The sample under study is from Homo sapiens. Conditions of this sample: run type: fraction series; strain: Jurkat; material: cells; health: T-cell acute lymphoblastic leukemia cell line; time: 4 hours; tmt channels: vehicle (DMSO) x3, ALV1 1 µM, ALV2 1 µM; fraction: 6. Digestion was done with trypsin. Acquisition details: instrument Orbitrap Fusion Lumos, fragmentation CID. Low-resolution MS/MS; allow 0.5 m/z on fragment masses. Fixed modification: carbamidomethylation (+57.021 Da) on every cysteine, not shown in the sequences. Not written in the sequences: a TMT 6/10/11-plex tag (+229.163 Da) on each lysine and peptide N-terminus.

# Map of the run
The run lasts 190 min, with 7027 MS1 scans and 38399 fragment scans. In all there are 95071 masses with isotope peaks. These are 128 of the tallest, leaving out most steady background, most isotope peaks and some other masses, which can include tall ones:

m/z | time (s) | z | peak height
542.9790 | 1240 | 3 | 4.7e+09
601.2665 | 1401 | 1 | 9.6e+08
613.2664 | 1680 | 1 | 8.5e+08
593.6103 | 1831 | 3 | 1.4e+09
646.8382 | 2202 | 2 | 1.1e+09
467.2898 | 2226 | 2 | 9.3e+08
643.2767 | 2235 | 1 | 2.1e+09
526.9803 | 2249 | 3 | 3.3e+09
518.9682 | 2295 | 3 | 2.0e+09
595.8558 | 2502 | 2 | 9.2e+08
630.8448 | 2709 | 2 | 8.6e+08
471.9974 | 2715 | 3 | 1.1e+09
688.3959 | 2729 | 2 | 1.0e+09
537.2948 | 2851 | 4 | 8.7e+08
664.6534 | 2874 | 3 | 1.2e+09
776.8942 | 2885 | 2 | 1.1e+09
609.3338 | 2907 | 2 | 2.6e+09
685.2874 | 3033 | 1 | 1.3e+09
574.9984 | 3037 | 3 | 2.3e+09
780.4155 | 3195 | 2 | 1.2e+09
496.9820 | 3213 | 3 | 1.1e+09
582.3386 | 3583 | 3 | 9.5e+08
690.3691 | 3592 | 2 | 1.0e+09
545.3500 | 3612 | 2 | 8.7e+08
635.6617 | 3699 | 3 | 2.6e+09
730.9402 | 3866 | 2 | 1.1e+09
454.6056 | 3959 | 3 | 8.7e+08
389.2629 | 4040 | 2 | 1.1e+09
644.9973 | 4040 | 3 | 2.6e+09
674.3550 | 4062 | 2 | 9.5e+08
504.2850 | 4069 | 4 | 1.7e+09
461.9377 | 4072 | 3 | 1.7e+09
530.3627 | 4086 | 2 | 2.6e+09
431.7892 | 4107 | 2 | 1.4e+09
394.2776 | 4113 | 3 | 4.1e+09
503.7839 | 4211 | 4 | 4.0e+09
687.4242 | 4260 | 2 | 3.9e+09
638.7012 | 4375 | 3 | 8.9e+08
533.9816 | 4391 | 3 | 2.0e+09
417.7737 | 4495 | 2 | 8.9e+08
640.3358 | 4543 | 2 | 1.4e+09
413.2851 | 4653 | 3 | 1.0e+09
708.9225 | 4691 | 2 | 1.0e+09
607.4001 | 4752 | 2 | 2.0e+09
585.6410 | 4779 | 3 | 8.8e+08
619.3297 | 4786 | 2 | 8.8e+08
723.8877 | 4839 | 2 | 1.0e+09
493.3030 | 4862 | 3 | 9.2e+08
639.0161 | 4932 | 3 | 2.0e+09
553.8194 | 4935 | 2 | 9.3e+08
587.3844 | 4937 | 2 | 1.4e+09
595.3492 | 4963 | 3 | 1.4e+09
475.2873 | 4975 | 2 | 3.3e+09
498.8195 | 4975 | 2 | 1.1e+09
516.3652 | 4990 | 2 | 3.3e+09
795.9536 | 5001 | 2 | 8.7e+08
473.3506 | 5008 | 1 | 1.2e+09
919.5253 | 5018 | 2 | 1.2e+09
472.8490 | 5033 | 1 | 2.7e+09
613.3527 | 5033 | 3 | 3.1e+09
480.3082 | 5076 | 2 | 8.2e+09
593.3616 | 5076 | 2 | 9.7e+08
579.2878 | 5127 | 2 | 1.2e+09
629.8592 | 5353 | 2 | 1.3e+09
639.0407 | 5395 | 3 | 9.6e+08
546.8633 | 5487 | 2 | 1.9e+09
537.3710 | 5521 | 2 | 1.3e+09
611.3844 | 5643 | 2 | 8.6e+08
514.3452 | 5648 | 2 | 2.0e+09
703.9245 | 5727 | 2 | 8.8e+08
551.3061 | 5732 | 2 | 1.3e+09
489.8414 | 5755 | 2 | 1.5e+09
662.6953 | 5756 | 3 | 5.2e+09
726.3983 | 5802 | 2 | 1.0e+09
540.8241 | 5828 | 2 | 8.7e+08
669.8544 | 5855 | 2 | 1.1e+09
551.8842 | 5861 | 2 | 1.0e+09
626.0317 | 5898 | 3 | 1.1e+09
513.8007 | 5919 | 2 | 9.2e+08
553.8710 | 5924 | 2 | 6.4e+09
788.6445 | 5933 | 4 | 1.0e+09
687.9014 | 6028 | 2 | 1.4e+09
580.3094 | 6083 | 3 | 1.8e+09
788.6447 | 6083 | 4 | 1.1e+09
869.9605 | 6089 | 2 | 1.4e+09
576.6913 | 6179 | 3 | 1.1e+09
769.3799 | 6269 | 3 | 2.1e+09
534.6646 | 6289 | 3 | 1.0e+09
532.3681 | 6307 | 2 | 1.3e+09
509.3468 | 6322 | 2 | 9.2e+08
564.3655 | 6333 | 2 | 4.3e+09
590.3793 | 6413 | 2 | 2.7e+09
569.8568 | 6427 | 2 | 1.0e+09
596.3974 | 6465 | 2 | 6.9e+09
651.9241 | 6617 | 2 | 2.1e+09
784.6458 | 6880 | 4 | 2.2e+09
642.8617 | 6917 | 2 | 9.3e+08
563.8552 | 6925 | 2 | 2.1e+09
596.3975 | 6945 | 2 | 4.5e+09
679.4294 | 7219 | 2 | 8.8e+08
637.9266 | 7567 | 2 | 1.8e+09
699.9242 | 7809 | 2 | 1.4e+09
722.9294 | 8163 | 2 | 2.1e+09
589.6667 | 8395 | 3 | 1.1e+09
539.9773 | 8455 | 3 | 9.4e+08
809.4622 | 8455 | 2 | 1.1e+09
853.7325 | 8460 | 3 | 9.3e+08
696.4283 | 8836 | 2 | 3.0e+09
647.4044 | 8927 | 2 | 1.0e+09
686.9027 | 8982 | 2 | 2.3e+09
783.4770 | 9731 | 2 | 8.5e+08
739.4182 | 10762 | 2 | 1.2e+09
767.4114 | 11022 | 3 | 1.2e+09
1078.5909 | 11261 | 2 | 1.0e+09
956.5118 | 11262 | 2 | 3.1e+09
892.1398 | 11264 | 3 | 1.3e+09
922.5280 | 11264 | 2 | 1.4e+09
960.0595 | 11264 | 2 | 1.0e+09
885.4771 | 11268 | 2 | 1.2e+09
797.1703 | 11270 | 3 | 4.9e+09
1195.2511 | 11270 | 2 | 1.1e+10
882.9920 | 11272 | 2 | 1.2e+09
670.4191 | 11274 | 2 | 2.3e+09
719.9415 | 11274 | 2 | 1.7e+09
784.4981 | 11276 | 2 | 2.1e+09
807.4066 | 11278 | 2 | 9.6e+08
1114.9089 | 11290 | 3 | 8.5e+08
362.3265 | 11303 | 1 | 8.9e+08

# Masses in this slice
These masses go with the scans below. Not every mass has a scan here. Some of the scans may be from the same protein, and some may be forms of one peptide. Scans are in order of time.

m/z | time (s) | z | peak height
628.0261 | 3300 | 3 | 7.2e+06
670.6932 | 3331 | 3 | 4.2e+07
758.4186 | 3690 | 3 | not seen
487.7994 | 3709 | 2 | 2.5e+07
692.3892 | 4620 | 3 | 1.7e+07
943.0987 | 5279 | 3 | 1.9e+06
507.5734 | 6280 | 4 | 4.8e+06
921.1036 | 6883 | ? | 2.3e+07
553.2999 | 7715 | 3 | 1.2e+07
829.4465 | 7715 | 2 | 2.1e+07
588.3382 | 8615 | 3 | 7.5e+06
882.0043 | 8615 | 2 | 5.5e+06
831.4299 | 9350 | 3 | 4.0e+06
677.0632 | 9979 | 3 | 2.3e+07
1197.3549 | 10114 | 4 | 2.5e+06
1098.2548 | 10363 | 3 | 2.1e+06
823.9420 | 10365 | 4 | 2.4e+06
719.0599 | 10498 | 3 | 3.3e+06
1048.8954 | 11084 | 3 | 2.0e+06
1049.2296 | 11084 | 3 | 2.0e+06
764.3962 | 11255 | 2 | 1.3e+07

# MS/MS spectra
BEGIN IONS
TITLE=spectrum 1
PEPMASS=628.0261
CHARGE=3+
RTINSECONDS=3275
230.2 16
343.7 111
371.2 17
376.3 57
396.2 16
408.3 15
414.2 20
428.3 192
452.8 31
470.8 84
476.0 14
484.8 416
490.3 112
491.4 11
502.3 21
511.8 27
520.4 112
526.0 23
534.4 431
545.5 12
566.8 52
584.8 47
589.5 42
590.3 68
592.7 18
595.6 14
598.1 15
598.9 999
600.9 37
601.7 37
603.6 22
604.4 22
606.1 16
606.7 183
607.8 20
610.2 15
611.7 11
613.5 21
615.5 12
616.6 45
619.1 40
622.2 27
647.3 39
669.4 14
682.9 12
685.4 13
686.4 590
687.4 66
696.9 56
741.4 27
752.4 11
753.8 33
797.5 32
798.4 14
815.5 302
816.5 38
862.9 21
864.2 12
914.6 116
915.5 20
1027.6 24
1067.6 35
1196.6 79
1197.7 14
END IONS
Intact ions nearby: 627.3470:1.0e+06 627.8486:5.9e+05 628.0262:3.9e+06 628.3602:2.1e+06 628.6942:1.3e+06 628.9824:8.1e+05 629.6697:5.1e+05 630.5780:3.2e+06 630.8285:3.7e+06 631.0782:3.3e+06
Peak annotations: 376.3 = y1, 490.3 = y2, 589.5 = y3, 686.4 = y4, 343.7 = y4++, 815.5 = y5, 914.6 = y6, 1027.6 = y7, 604.4 = b3, 741.4 = b4, 428.3 = b5++, 484.8 = b6++, 1067.6 = b7, 534.4 = b7++, 1196.6 = b8, 598.9 = b8++, 647.3 = b9++, 696.9 = b10++, 797.5 = y5-H2O, 491.4 = y2 13C, 687.4 = y4 13C, 798.4 = y5-H2O 13C, 816.5 = y5 13C, 915.5 = y6 13C, 1197.7 = b8 13C
Best hit: LNM[Oxidation]HNLVEPVNK (firm)
Source protein: mRNA-decapping enzyme 1A (DCP1A, Q9NPI6)

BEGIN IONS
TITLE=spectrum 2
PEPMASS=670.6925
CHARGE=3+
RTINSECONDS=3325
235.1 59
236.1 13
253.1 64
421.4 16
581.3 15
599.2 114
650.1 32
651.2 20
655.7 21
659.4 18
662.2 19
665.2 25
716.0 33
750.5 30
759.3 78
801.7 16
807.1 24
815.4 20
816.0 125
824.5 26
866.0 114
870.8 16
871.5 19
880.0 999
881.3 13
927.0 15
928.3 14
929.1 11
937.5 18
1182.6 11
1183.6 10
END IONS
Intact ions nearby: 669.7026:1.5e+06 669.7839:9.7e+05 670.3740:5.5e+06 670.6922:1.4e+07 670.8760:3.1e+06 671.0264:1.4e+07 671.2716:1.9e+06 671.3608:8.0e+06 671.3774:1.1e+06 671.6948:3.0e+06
Peak annotations: 253.1 = y2, 759.3 = b11++, 880.0 = b13++, 235.1 = y2-H2O
Best hit: EVINRPFTNESLQPH (firm)
Source protein: Kinesin-like protein KIF22 (KIF22, Q14807)

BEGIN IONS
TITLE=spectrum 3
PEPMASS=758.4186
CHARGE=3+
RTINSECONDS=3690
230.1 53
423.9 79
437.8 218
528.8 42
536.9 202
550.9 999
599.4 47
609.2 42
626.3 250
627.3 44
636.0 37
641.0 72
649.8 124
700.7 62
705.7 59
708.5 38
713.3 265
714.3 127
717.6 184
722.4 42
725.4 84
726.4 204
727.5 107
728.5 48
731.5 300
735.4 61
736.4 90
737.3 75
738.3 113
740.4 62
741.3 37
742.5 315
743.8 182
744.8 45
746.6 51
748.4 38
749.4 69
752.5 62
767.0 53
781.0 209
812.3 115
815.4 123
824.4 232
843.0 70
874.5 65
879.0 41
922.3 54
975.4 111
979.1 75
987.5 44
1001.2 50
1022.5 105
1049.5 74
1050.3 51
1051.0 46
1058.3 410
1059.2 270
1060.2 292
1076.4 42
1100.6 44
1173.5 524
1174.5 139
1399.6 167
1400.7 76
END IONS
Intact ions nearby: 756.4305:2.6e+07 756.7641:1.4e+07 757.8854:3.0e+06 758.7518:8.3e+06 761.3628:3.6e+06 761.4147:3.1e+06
Peak annotations: 626.3 = y5, 713.3 = y6, 812.3 = y7, 975.4 = y8, 1076.4 = y9, 1173.5 = y10, 1399.6 = y12, 879.0 = y13++, 979.1 = y15++, 874.5 = b4, 437.8 = b4++, 1100.6 = b6, 550.9 = b6++, 599.4 = b7++, 649.8 = b8++, 731.5 = b9++, 781.0 = b10++, 824.4 = b11++, 609.2 = y5-NH3, 641.0 = b8-H2O++, 722.4 = b9-H2O++, 815.4 = b11-H2O++, 627.3 = y5 13C, 714.3 = y6 13C, 1174.5 = y10 13C, 1400.7 = y12 13C
Best hit: SLSKPEPTYVSPPCPR (firm)
Source protein: Treslin (TICRR, Q7Z2Z1)

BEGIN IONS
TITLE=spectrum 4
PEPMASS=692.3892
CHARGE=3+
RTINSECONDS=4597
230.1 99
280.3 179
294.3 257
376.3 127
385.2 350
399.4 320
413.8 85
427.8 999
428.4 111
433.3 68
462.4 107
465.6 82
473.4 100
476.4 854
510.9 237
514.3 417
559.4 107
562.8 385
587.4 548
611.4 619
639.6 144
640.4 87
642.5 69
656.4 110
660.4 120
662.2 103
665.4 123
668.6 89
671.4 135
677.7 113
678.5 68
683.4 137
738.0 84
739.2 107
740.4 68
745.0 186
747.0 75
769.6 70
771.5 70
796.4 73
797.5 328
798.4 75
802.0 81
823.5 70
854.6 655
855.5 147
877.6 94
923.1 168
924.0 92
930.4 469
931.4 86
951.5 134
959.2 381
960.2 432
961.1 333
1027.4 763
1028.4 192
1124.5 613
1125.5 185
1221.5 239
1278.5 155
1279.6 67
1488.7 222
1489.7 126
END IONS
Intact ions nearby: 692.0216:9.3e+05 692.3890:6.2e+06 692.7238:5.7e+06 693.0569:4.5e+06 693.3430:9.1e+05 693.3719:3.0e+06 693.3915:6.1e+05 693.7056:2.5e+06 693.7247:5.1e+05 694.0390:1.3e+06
Peak annotations: 930.4 = y7, 465.6 = y7++, 1027.4 = y8, 514.3 = y8++, 1124.5 = y9, 562.8 = y9++, 1221.5 = y10, 611.4 = y10++, 1278.5 = y11, 639.6 = y11++, 1488.7 = y13, 745.0 = y13++, 587.4 = b1, 294.3 = b1++, 399.4 = b3++, 854.6 = b4, 427.8 = b4++, 476.4 = b5++, 665.4 = b9++, 747.0 = b10++, 877.6 = b12++, 738.0 = b10-H2O++, 559.4 = a1, 769.6 = a3, 656.4 = a2 or b9-H2O++, 797.5 = b11++ or b3, 951.5 = b13++ or b5, 855.5 = b4 13C, 931.4 = y7 13C, 1028.4 = y8 13C, 1125.5 = y9 13C, 1279.6 = y11 13C, 1489.7 = y13 13C
Best hit: KPLGPPPPSYTCFR (firm)
Source protein: E3 ubiquitin-protein ligase RBBP6 (RBBP6, Q7Z6E9)

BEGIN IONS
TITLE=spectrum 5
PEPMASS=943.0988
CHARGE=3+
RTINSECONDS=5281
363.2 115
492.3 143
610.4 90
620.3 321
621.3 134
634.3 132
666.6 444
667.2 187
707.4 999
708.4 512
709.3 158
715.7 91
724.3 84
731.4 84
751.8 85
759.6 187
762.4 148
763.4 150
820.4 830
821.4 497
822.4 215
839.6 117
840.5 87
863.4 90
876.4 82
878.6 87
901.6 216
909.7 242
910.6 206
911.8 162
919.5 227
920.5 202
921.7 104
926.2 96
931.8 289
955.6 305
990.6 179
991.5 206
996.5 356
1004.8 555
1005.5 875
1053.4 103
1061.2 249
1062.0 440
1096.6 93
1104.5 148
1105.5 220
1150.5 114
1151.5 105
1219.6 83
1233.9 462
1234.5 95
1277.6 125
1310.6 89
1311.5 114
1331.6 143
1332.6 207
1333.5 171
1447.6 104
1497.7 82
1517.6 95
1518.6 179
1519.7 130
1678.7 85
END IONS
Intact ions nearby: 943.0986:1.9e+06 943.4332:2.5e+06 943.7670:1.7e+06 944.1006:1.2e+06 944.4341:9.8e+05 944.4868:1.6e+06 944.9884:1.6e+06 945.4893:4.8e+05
Peak annotations: 363.2 = y3, 492.3 = y4, 620.3 = y5, 707.4 = y6, 820.4 = y7, 1150.5 = y10, 1310.6 = y11, 1219.6 = y21++, 634.3 = b3, 762.4 = b4, 876.4 = b5, 1331.6 = b9, 666.6 = b9++, 1517.6 = b11, 759.6 = b11++, 839.6 = b12++, 1004.8 = b15++, 1061.2 = b16++, 901.6 = y8-H2O, 990.6 = y9 or b6, 1104.5 = b7 or b17++, 621.3 = y5 13C, 708.4 = y6 13C, 821.4 = y7 13C
Best hit: CMLQNNNNLDACCAVLSQESTR (firm)
Source protein: TGF-beta-activated kinase 1 and MAP3K7-binding protein 2 (TAB2, Q9NYJ8)

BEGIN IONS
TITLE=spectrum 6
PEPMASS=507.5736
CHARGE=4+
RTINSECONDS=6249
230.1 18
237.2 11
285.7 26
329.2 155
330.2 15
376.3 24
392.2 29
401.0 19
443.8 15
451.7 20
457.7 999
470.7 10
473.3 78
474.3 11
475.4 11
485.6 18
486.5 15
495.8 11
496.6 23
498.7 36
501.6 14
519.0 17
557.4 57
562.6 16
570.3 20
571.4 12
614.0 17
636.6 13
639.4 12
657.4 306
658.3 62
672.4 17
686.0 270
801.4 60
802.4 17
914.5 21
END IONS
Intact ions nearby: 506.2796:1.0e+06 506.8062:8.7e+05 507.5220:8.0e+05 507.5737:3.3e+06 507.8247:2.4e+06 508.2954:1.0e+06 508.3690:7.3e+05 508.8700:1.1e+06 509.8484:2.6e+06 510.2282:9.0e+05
Peak annotations: 376.3 = y1, 473.3 = y2, 657.4 = y4, 329.2 = y4++, 557.4 = y6++, 801.4 = b5, 914.5 = b6, 457.7 = b6++, 686.0 = b8++, 474.3 = y2 13C, 658.3 = y4 13C, 802.4 = b5 13C
Best hit: LEVTEIVKPSPK (firm)
Source protein: E3 ubiquitin-protein ligase RBBP6 (RBBP6, Q7Z6E9)

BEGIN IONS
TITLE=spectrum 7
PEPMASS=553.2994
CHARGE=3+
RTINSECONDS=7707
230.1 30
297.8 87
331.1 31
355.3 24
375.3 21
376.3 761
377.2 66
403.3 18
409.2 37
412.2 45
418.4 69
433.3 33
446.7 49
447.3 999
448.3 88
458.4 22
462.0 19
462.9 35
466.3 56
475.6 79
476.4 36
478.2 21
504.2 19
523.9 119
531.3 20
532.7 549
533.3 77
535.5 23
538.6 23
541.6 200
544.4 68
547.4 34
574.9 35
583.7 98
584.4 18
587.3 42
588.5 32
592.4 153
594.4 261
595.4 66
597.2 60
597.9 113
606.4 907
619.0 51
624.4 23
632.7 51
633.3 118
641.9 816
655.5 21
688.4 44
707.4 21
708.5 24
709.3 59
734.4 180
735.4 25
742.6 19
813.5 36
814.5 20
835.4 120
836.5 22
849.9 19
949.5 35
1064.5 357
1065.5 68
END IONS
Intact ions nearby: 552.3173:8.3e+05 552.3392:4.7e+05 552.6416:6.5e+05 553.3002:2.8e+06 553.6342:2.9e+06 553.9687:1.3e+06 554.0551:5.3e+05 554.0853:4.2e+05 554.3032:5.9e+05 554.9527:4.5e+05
Peak annotations: 376.3 = y1, 447.3 = y2, 594.4 = y3, 297.8 = y3++, 709.3 = y4, 355.3 = y4++, 412.2 = y5++, 462.9 = y6++, 458.4 = b2, 587.3 = b3, 734.4 = b4, 835.4 = b5, 949.5 = b6, 1064.5 = b7, 532.7 = b7++, 606.4 = b8++, 641.9 = b9++, 409.2 = b5-H2O++, 523.9 = b7-H2O++, 377.2 = y1 13C, 448.3 = y2 13C, 595.4 = y3 13C, 735.4 = b4 13C, 836.5 = b5 13C, 1065.5 = b7 13C
Best hit: LDEFTNDFAK (firm)
Source protein: E3 ubiquitin-protein ligase RBBP6 (RBBP6, Q7Z6E9)

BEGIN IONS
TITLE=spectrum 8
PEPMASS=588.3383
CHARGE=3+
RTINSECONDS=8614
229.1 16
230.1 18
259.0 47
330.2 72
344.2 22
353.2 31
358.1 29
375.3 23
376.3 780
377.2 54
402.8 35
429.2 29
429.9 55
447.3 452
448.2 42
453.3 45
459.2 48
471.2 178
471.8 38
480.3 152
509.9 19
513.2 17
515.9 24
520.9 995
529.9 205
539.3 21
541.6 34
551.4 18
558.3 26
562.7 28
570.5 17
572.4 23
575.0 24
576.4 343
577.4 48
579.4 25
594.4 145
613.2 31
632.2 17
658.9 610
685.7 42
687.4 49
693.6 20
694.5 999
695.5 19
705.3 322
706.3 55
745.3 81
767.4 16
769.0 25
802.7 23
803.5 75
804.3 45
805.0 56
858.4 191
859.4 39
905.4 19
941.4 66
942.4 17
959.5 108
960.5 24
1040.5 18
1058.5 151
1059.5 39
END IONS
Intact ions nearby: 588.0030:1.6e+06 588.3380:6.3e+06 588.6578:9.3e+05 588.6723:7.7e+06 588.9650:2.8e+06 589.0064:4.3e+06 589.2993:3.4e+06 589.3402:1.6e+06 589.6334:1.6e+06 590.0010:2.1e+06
Peak annotations: 376.3 = y1, 447.3 = y2, 576.4 = y3, 705.3 = y4, 353.2 = y4++, 402.8 = y5++, 905.4 = y6, 453.3 = y6++, 745.3 = b4, 858.4 = b5, 429.9 = b5++, 959.5 = b6, 480.3 = b6++, 1058.5 = b7, 529.9 = b7++, 594.4 = b8++, 658.9 = b9++, 694.5 = b10++, 429.2 = y2-H2O, 558.3 = y3-H2O, 687.4 = y4-H2O, 941.4 = b6-H2O, 471.2 = b6-H2O++, 520.9 = b7-H2O++, 377.2 = y1 13C, 448.2 = y2 13C, 577.4 = y3 13C, 706.3 = y4 13C, 859.4 = b5 13C, 942.4 = b6-H2O 13C, 960.5 = b6 13C, 1059.5 = b7 13C
Best hit: SWEIITVEEAK (firm)
Source protein: Nuclear receptor coactivator 7 (NCOA7, Q8NI08)

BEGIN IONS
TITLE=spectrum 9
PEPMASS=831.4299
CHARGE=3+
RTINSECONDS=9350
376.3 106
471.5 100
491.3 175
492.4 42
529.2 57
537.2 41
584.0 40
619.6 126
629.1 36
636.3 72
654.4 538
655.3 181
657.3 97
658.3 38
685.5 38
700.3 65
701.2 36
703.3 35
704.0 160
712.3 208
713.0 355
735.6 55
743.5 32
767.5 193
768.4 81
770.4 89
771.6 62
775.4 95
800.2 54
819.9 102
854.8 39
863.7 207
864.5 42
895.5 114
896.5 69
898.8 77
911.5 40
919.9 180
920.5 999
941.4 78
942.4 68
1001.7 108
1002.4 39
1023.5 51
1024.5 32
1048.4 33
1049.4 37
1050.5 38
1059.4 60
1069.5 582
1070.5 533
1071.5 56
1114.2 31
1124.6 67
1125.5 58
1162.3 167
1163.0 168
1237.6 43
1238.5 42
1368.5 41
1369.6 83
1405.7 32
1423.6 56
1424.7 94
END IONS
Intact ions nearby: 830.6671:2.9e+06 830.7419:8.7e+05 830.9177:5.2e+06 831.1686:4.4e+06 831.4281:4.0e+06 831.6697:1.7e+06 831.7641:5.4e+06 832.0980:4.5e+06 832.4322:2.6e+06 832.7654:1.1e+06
Peak annotations: 376.3 = y1, 491.3 = y2, 654.4 = y3, 767.5 = y4, 895.5 = y5, 1023.5 = y6, 1124.6 = y7, 1423.6 = y10, 712.3 = y10++, 537.2 = b2, 700.3 = b3, 941.4 = b5, 471.5 = b5++, 1069.5 = b6, 1237.6 = b8, 1368.5 = b9, 735.6 = b10++, 863.7 = b12++, 919.9 = b13++, 1001.7 = b14++, 636.3 = y3-H2O, 619.6 = b8++ or y8-H2O++, 492.4 = y2 13C, 655.3 = y3 13C, 701.2 = b3 13C, 768.4 = y4 13C, 896.5 = y5 13C, 1024.5 = y6 13C, 1125.5 = y7 13C, 1238.5 = b8 13C
Best hit: CFYQLQPAMTQQIYDK (firm)
Source protein: Polyamine-modulated factor 1 (PMF1, Q6P1K2)

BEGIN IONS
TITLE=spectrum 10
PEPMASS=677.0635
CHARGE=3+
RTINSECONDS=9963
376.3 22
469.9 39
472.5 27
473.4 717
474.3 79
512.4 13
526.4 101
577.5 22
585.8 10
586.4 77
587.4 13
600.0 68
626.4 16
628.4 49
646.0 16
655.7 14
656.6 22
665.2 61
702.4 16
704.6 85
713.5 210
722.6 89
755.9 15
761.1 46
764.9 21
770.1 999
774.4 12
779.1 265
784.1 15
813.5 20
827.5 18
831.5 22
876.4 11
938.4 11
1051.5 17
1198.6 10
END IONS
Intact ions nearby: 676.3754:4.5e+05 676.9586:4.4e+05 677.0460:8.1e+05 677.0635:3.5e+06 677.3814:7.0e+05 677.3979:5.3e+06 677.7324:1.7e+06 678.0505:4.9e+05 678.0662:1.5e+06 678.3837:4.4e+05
Peak annotations: 376.3 = y1, 473.4 = y2, 586.4 = y3, 831.5 = y6, 469.9 = b6++, 526.4 = b7++, 600.0 = b8++, 628.4 = b9++, 722.6 = b11++, 779.1 = b12++, 713.5 = b11-H2O++, 770.1 = b12-H2O++, 474.3 = y2 13C, 587.4 = y3 13C
Best hit: HLTVEELFGTSLPK (firm)
Source protein: mRNA-decapping enzyme 1A (DCP1A, Q9NPI6)

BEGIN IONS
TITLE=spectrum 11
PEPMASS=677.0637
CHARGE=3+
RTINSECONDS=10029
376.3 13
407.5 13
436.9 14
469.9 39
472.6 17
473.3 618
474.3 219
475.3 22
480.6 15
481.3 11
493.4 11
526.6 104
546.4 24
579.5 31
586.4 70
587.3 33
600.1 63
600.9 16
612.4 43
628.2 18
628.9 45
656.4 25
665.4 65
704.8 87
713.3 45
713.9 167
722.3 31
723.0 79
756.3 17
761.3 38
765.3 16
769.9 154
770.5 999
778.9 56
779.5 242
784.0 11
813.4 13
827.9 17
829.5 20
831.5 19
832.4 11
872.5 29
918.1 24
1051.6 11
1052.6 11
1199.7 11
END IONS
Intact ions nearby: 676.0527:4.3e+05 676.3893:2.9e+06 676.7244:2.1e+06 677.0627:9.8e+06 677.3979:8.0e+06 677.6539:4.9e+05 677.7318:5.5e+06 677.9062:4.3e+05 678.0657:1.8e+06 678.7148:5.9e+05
Same precursor as scan 10. The peaks in common include that scan's b6++, b7++, b8++, b11++, b12++, y2 and y3.
Peak annotations: 473.3 = y2, 586.4 = y3, 546.4 = y8++, 469.9 = b6++, 1051.6 = b7, 526.6 = b7++, 600.1 = b8++, 722.3 = b11++, 778.9 = b12++, 656.4 = y4-NH3, 713.3 = b11-H2O++, 769.9 = b12-H2O++, 474.3 = y2 13C, 587.3 = y3 13C
Best hit: HLTVEELFGTSLPK (firm)
Source protein: mRNA-decapping enzyme 1A (DCP1A, Q9NPI6)

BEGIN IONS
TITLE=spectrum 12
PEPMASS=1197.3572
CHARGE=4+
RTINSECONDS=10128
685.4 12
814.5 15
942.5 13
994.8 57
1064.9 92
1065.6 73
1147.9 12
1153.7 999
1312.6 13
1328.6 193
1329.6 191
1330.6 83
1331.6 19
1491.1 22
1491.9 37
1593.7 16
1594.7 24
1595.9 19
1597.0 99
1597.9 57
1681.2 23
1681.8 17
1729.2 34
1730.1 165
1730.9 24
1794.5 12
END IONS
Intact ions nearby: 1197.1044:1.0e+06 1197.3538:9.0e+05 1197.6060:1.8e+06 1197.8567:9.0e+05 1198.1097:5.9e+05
Peak annotations: 1491.1 = y26++, 1729.2 = y31++, 685.4 = b4, 814.5 = b5, 942.5 = b6, 1328.6 = b9, 1593.7 = b12, 1064.9 = y28+++ or y18++, 1329.6 = b9 13C
Best hit: TPAWEQQEEPPAPNPPEEELSAPEQRPLQLEEPLEPSPLR isolated at M+2 (tentative)
Source protein: Apolipoprotein B receptor (APOBR, Q0VD83), if the peptide is right

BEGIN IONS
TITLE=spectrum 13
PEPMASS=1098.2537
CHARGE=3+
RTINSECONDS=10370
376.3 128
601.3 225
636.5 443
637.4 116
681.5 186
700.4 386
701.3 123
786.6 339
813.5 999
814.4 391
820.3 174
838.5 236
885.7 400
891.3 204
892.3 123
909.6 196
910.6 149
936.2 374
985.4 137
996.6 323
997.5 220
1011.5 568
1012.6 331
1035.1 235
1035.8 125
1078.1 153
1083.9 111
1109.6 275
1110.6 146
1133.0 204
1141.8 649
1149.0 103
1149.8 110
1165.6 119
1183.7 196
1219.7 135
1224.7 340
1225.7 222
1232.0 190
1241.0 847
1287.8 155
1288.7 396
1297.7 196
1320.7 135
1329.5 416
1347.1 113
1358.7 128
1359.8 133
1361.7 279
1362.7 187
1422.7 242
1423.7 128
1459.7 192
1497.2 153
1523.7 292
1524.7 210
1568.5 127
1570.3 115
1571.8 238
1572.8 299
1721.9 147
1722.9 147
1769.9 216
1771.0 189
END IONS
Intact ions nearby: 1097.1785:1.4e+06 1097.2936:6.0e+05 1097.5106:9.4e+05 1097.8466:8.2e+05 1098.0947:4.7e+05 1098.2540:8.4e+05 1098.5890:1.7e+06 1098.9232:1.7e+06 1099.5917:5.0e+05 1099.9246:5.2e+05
Peak annotations: 636.5 = y3, 838.5 = y5, 909.6 = y6, 996.6 = y7, 1109.6 = y8, 1224.7 = y9, 1361.7 = y10, 681.5 = y10++, 1571.8 = y12, 786.6 = y12++, 1769.9 = y14, 885.7 = y14++, 936.2 = y15++, 1141.8 = y19++, 1241.0 = y21++, 1297.7 = y22++, 1347.1 = y23++, 1497.2 = y26++, 601.3 = b4, 700.4 = b5, 813.5 = b6, 1011.5 = b8, 1165.6 = b10, 1422.7 = b12, 1523.7 = b13, 1721.9 = b15, 1035.1 = b18++, 1149.0 = b20++, 1329.5 = b24++, 1459.7 = b26++, 376.3 = y1 or y4++, 637.4 = y3 13C, 701.3 = b5 13C, 814.4 = b6 13C, 997.5 = y7 13C, 1012.6 = b8 13C, 1110.6 = y8 13C, 1225.7 = y9 13C, 1362.7 = y10 13C, 1423.7 = b12 13C, 1524.7 = b13 13C, 1722.9 = b15 13C, 1771.0 = y14 13C
Best hit: ANGEVLPTPGQETPTPIHDLSASDFLK (firm)
Source protein: LysM and putative peptidoglycan-binding domain-containing protein 1 (LYSMD1, Q96S90)

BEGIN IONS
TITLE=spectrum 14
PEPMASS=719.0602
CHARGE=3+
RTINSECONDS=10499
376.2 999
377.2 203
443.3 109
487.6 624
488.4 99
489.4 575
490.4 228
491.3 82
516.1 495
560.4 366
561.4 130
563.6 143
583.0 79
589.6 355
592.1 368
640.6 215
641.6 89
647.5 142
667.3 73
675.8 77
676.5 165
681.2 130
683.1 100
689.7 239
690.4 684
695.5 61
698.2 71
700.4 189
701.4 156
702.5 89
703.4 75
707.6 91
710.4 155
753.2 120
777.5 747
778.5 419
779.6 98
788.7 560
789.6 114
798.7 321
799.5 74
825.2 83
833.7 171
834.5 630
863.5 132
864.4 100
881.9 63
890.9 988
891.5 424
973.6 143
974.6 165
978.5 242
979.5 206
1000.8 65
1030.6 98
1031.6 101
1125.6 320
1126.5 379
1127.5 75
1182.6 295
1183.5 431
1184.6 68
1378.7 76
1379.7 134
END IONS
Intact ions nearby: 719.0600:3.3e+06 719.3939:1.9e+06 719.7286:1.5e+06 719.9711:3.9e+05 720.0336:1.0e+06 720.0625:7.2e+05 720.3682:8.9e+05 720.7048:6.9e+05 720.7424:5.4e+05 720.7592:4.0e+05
Peak annotations: 376.2 = y1, 489.4 = y2, 560.4 = y3, 777.5 = y5, 973.6 = y7, 487.6 = y7++, 1030.6 = y8, 516.1 = y8++, 589.6 = y9++, 443.3 = b3, 700.4 = b6, 863.5 = b7, 978.5 = b8, 1125.6 = b9, 563.6 = b9++, 1182.6 = b10, 592.1 = b10++, 640.6 = b11++, 1378.7 = b12, 798.7 = b14++, 890.9 = b16++, 583.0 = b10-H2O++, 377.2 = y1 13C, 490.4 = y2 13C, 561.4 = y3 13C, 778.5 = y5 13C
Best hit: GGVSGLYDFGPVGCALK (firm)
Source protein: Glycine--tRNA ligase (GARS1, P41250)

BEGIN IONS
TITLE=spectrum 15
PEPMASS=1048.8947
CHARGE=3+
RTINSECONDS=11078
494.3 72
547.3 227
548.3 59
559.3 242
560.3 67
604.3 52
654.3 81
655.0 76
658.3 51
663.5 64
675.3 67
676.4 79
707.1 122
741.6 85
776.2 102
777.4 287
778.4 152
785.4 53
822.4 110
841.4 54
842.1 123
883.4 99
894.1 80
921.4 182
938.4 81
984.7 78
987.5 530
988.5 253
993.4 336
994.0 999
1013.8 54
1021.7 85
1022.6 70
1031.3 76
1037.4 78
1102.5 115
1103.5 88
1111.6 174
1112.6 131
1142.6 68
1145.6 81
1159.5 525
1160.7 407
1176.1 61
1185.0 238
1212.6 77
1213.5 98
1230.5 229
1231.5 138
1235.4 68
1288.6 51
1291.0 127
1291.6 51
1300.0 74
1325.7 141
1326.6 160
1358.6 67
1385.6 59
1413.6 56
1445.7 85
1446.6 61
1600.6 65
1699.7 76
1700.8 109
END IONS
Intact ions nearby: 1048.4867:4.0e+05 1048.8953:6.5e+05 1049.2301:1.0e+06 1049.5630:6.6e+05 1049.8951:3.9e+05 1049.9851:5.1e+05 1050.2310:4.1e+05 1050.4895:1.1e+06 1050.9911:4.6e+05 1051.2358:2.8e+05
Peak annotations: 547.3 = y3, 676.4 = y4, 777.4 = y5, 987.5 = y7, 494.3 = y7++, 1102.5 = y8, 1159.5 = y9, 1230.5 = y10, 1358.6 = y11, 1445.7 = y12, 559.3 = b3, 883.4 = b7, 1111.6 = b9, 1325.7 = b11, 1699.7 = b15, 894.1 = b16++, 994.0 = b18++, 1185.0 = b22++, 1235.4 = b23++, 658.3 = y4-H2O, 1142.6 = y9-NH3, 1213.5 = y10-NH3, 741.6 = b13-H2O++, 841.4 = b15-H2O++, 984.7 = b18-H2O++, 548.3 = y3 13C, 560.3 = b3 13C, 778.4 = y5 13C, 988.5 = y7 13C, 1103.5 = y8 13C, 1112.6 = b9 13C, 1160.7 = y9 13C, 1231.5 = y10 13C, 1446.6 = y12 13C
Best hit: SIEPGGIDITLSSSLSQAGDPITEGNK (firm)
Source protein: Nuclear receptor coactivator 7 (NCOA7, Q8NI08)

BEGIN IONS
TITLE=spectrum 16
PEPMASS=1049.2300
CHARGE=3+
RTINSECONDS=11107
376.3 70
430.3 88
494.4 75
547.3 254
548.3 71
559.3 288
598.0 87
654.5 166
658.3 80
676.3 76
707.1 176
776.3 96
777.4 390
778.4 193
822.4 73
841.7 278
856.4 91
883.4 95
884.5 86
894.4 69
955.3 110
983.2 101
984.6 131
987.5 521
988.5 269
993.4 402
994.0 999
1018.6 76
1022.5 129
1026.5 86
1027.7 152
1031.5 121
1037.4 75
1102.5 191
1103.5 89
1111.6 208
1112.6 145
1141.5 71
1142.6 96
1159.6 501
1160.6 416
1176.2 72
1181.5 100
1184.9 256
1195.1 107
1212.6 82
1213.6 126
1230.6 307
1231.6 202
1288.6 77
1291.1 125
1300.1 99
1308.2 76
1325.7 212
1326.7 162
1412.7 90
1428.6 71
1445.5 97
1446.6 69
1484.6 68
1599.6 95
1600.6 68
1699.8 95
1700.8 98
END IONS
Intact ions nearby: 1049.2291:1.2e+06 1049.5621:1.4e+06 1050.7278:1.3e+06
Peak annotations: 376.3 = y1, 547.3 = y3, 676.3 = y4, 777.4 = y5, 987.5 = y7, 494.4 = y7++, 1102.5 = y8, 1159.6 = y9, 1230.6 = y10, 430.3 = b2, 559.3 = b3, 883.4 = b7, 1111.6 = b9, 1325.7 = b11, 1412.7 = b12, 1699.8 = b15, 894.4 = b16++, 994.0 = b18++, 1022.5 = b19++, 1184.9 = b22++, 1300.1 = b24++, 658.3 = y4-H2O, 1141.5 = y9-H2O, 1142.6 = y9-NH3, 1213.6 = y10-NH3, 841.7 = b15-H2O++, 984.6 = b18-H2O++, 1212.6 = b10 or y10-H2O, 548.3 = y3 13C, 778.4 = y5 13C, 988.5 = y7 13C, 1103.5 = y8 13C, 1112.6 = b9 13C, 1160.6 = y9 13C, 1231.6 = y10 13C, 1326.7 = b11 13C, 1700.8 = b15 13C
Best hit: SIEPGGIDITLSSSLSQAGDPITEGNK isolated at M+1 (firm)
Source protein: Nuclear receptor coactivator 7 (NCOA7, Q8NI08)

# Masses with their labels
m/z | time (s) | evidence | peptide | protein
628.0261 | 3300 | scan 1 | LNM[Oxidation]HNLVEPVNK | DCP1A
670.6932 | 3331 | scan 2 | EVINRPFTNESLQPH | KIF22
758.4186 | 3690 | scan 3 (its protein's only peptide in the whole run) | SLSKPEPTYVSPPCPR | TICRR (rests on one peptide)
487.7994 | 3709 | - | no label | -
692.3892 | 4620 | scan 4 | KPLGPPPPSYTCFR | RBBP6
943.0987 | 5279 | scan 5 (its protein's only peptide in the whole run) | CMLQNNNNLDACCAVLSQESTR | TAB2 (rests on one peptide)
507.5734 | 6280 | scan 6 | LEVTEIVKPSPK | RBBP6
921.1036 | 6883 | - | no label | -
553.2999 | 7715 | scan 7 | LDEFTNDFAK | RBBP6
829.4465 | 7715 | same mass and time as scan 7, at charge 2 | LDEFTNDFAK | RBBP6
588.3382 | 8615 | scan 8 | SWEIITVEEAK | NCOA7
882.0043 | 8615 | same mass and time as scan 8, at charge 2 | SWEIITVEEAK | NCOA7
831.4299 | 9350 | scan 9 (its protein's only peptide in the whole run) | CFYQLQPAMTQQIYDK | PMF1 (rests on one peptide)
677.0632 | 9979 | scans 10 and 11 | HLTVEELFGTSLPK | DCP1A
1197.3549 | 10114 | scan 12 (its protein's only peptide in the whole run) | TPAWEQQEEPPAPNPPEEELSAPEQRPLQLEEPLEPSPLR isolated at M+2 (uncertain) | APOBR, if the peptide is right (rests on one peptide)
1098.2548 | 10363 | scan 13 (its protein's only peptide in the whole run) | ANGEVLPTPGQETPTPIHDLSASDFLK | LYSMD1 (rests on one peptide)
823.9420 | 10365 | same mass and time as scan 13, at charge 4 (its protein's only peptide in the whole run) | ANGEVLPTPGQETPTPIHDLSASDFLK | LYSMD1 (rests on one peptide)
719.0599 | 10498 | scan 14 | GGVSGLYDFGPVGCALK | GARS1
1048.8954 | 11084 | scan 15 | SIEPGGIDITLSSSLSQAGDPITEGNK | NCOA7
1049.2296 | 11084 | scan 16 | SIEPGGIDITLSSSLSQAGDPITEGNK isolated at M+1 | NCOA7
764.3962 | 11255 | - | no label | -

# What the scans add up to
- Scans 1, 10 and 11: 2 peptides of mRNA-decapping enzyme 1A (DCP1A, Q9NPI6). These scans cover residues 73-84 and 216-229 of its 582 residues.
- Scans 4, 6 and 7: 3 peptides of E3 ubiquitin-protein ligase RBBP6 (RBBP6, Q7Z6E9). These scans cover residues 150-163, 658-667 and 1170-1181 of its 1792 residues.
- Scans 8, 15 and 16: 2 peptides of Nuclear receptor coactivator 7 (NCOA7, Q8NI08). These scans cover residues 550-576 and 746-756 of its 942 residues.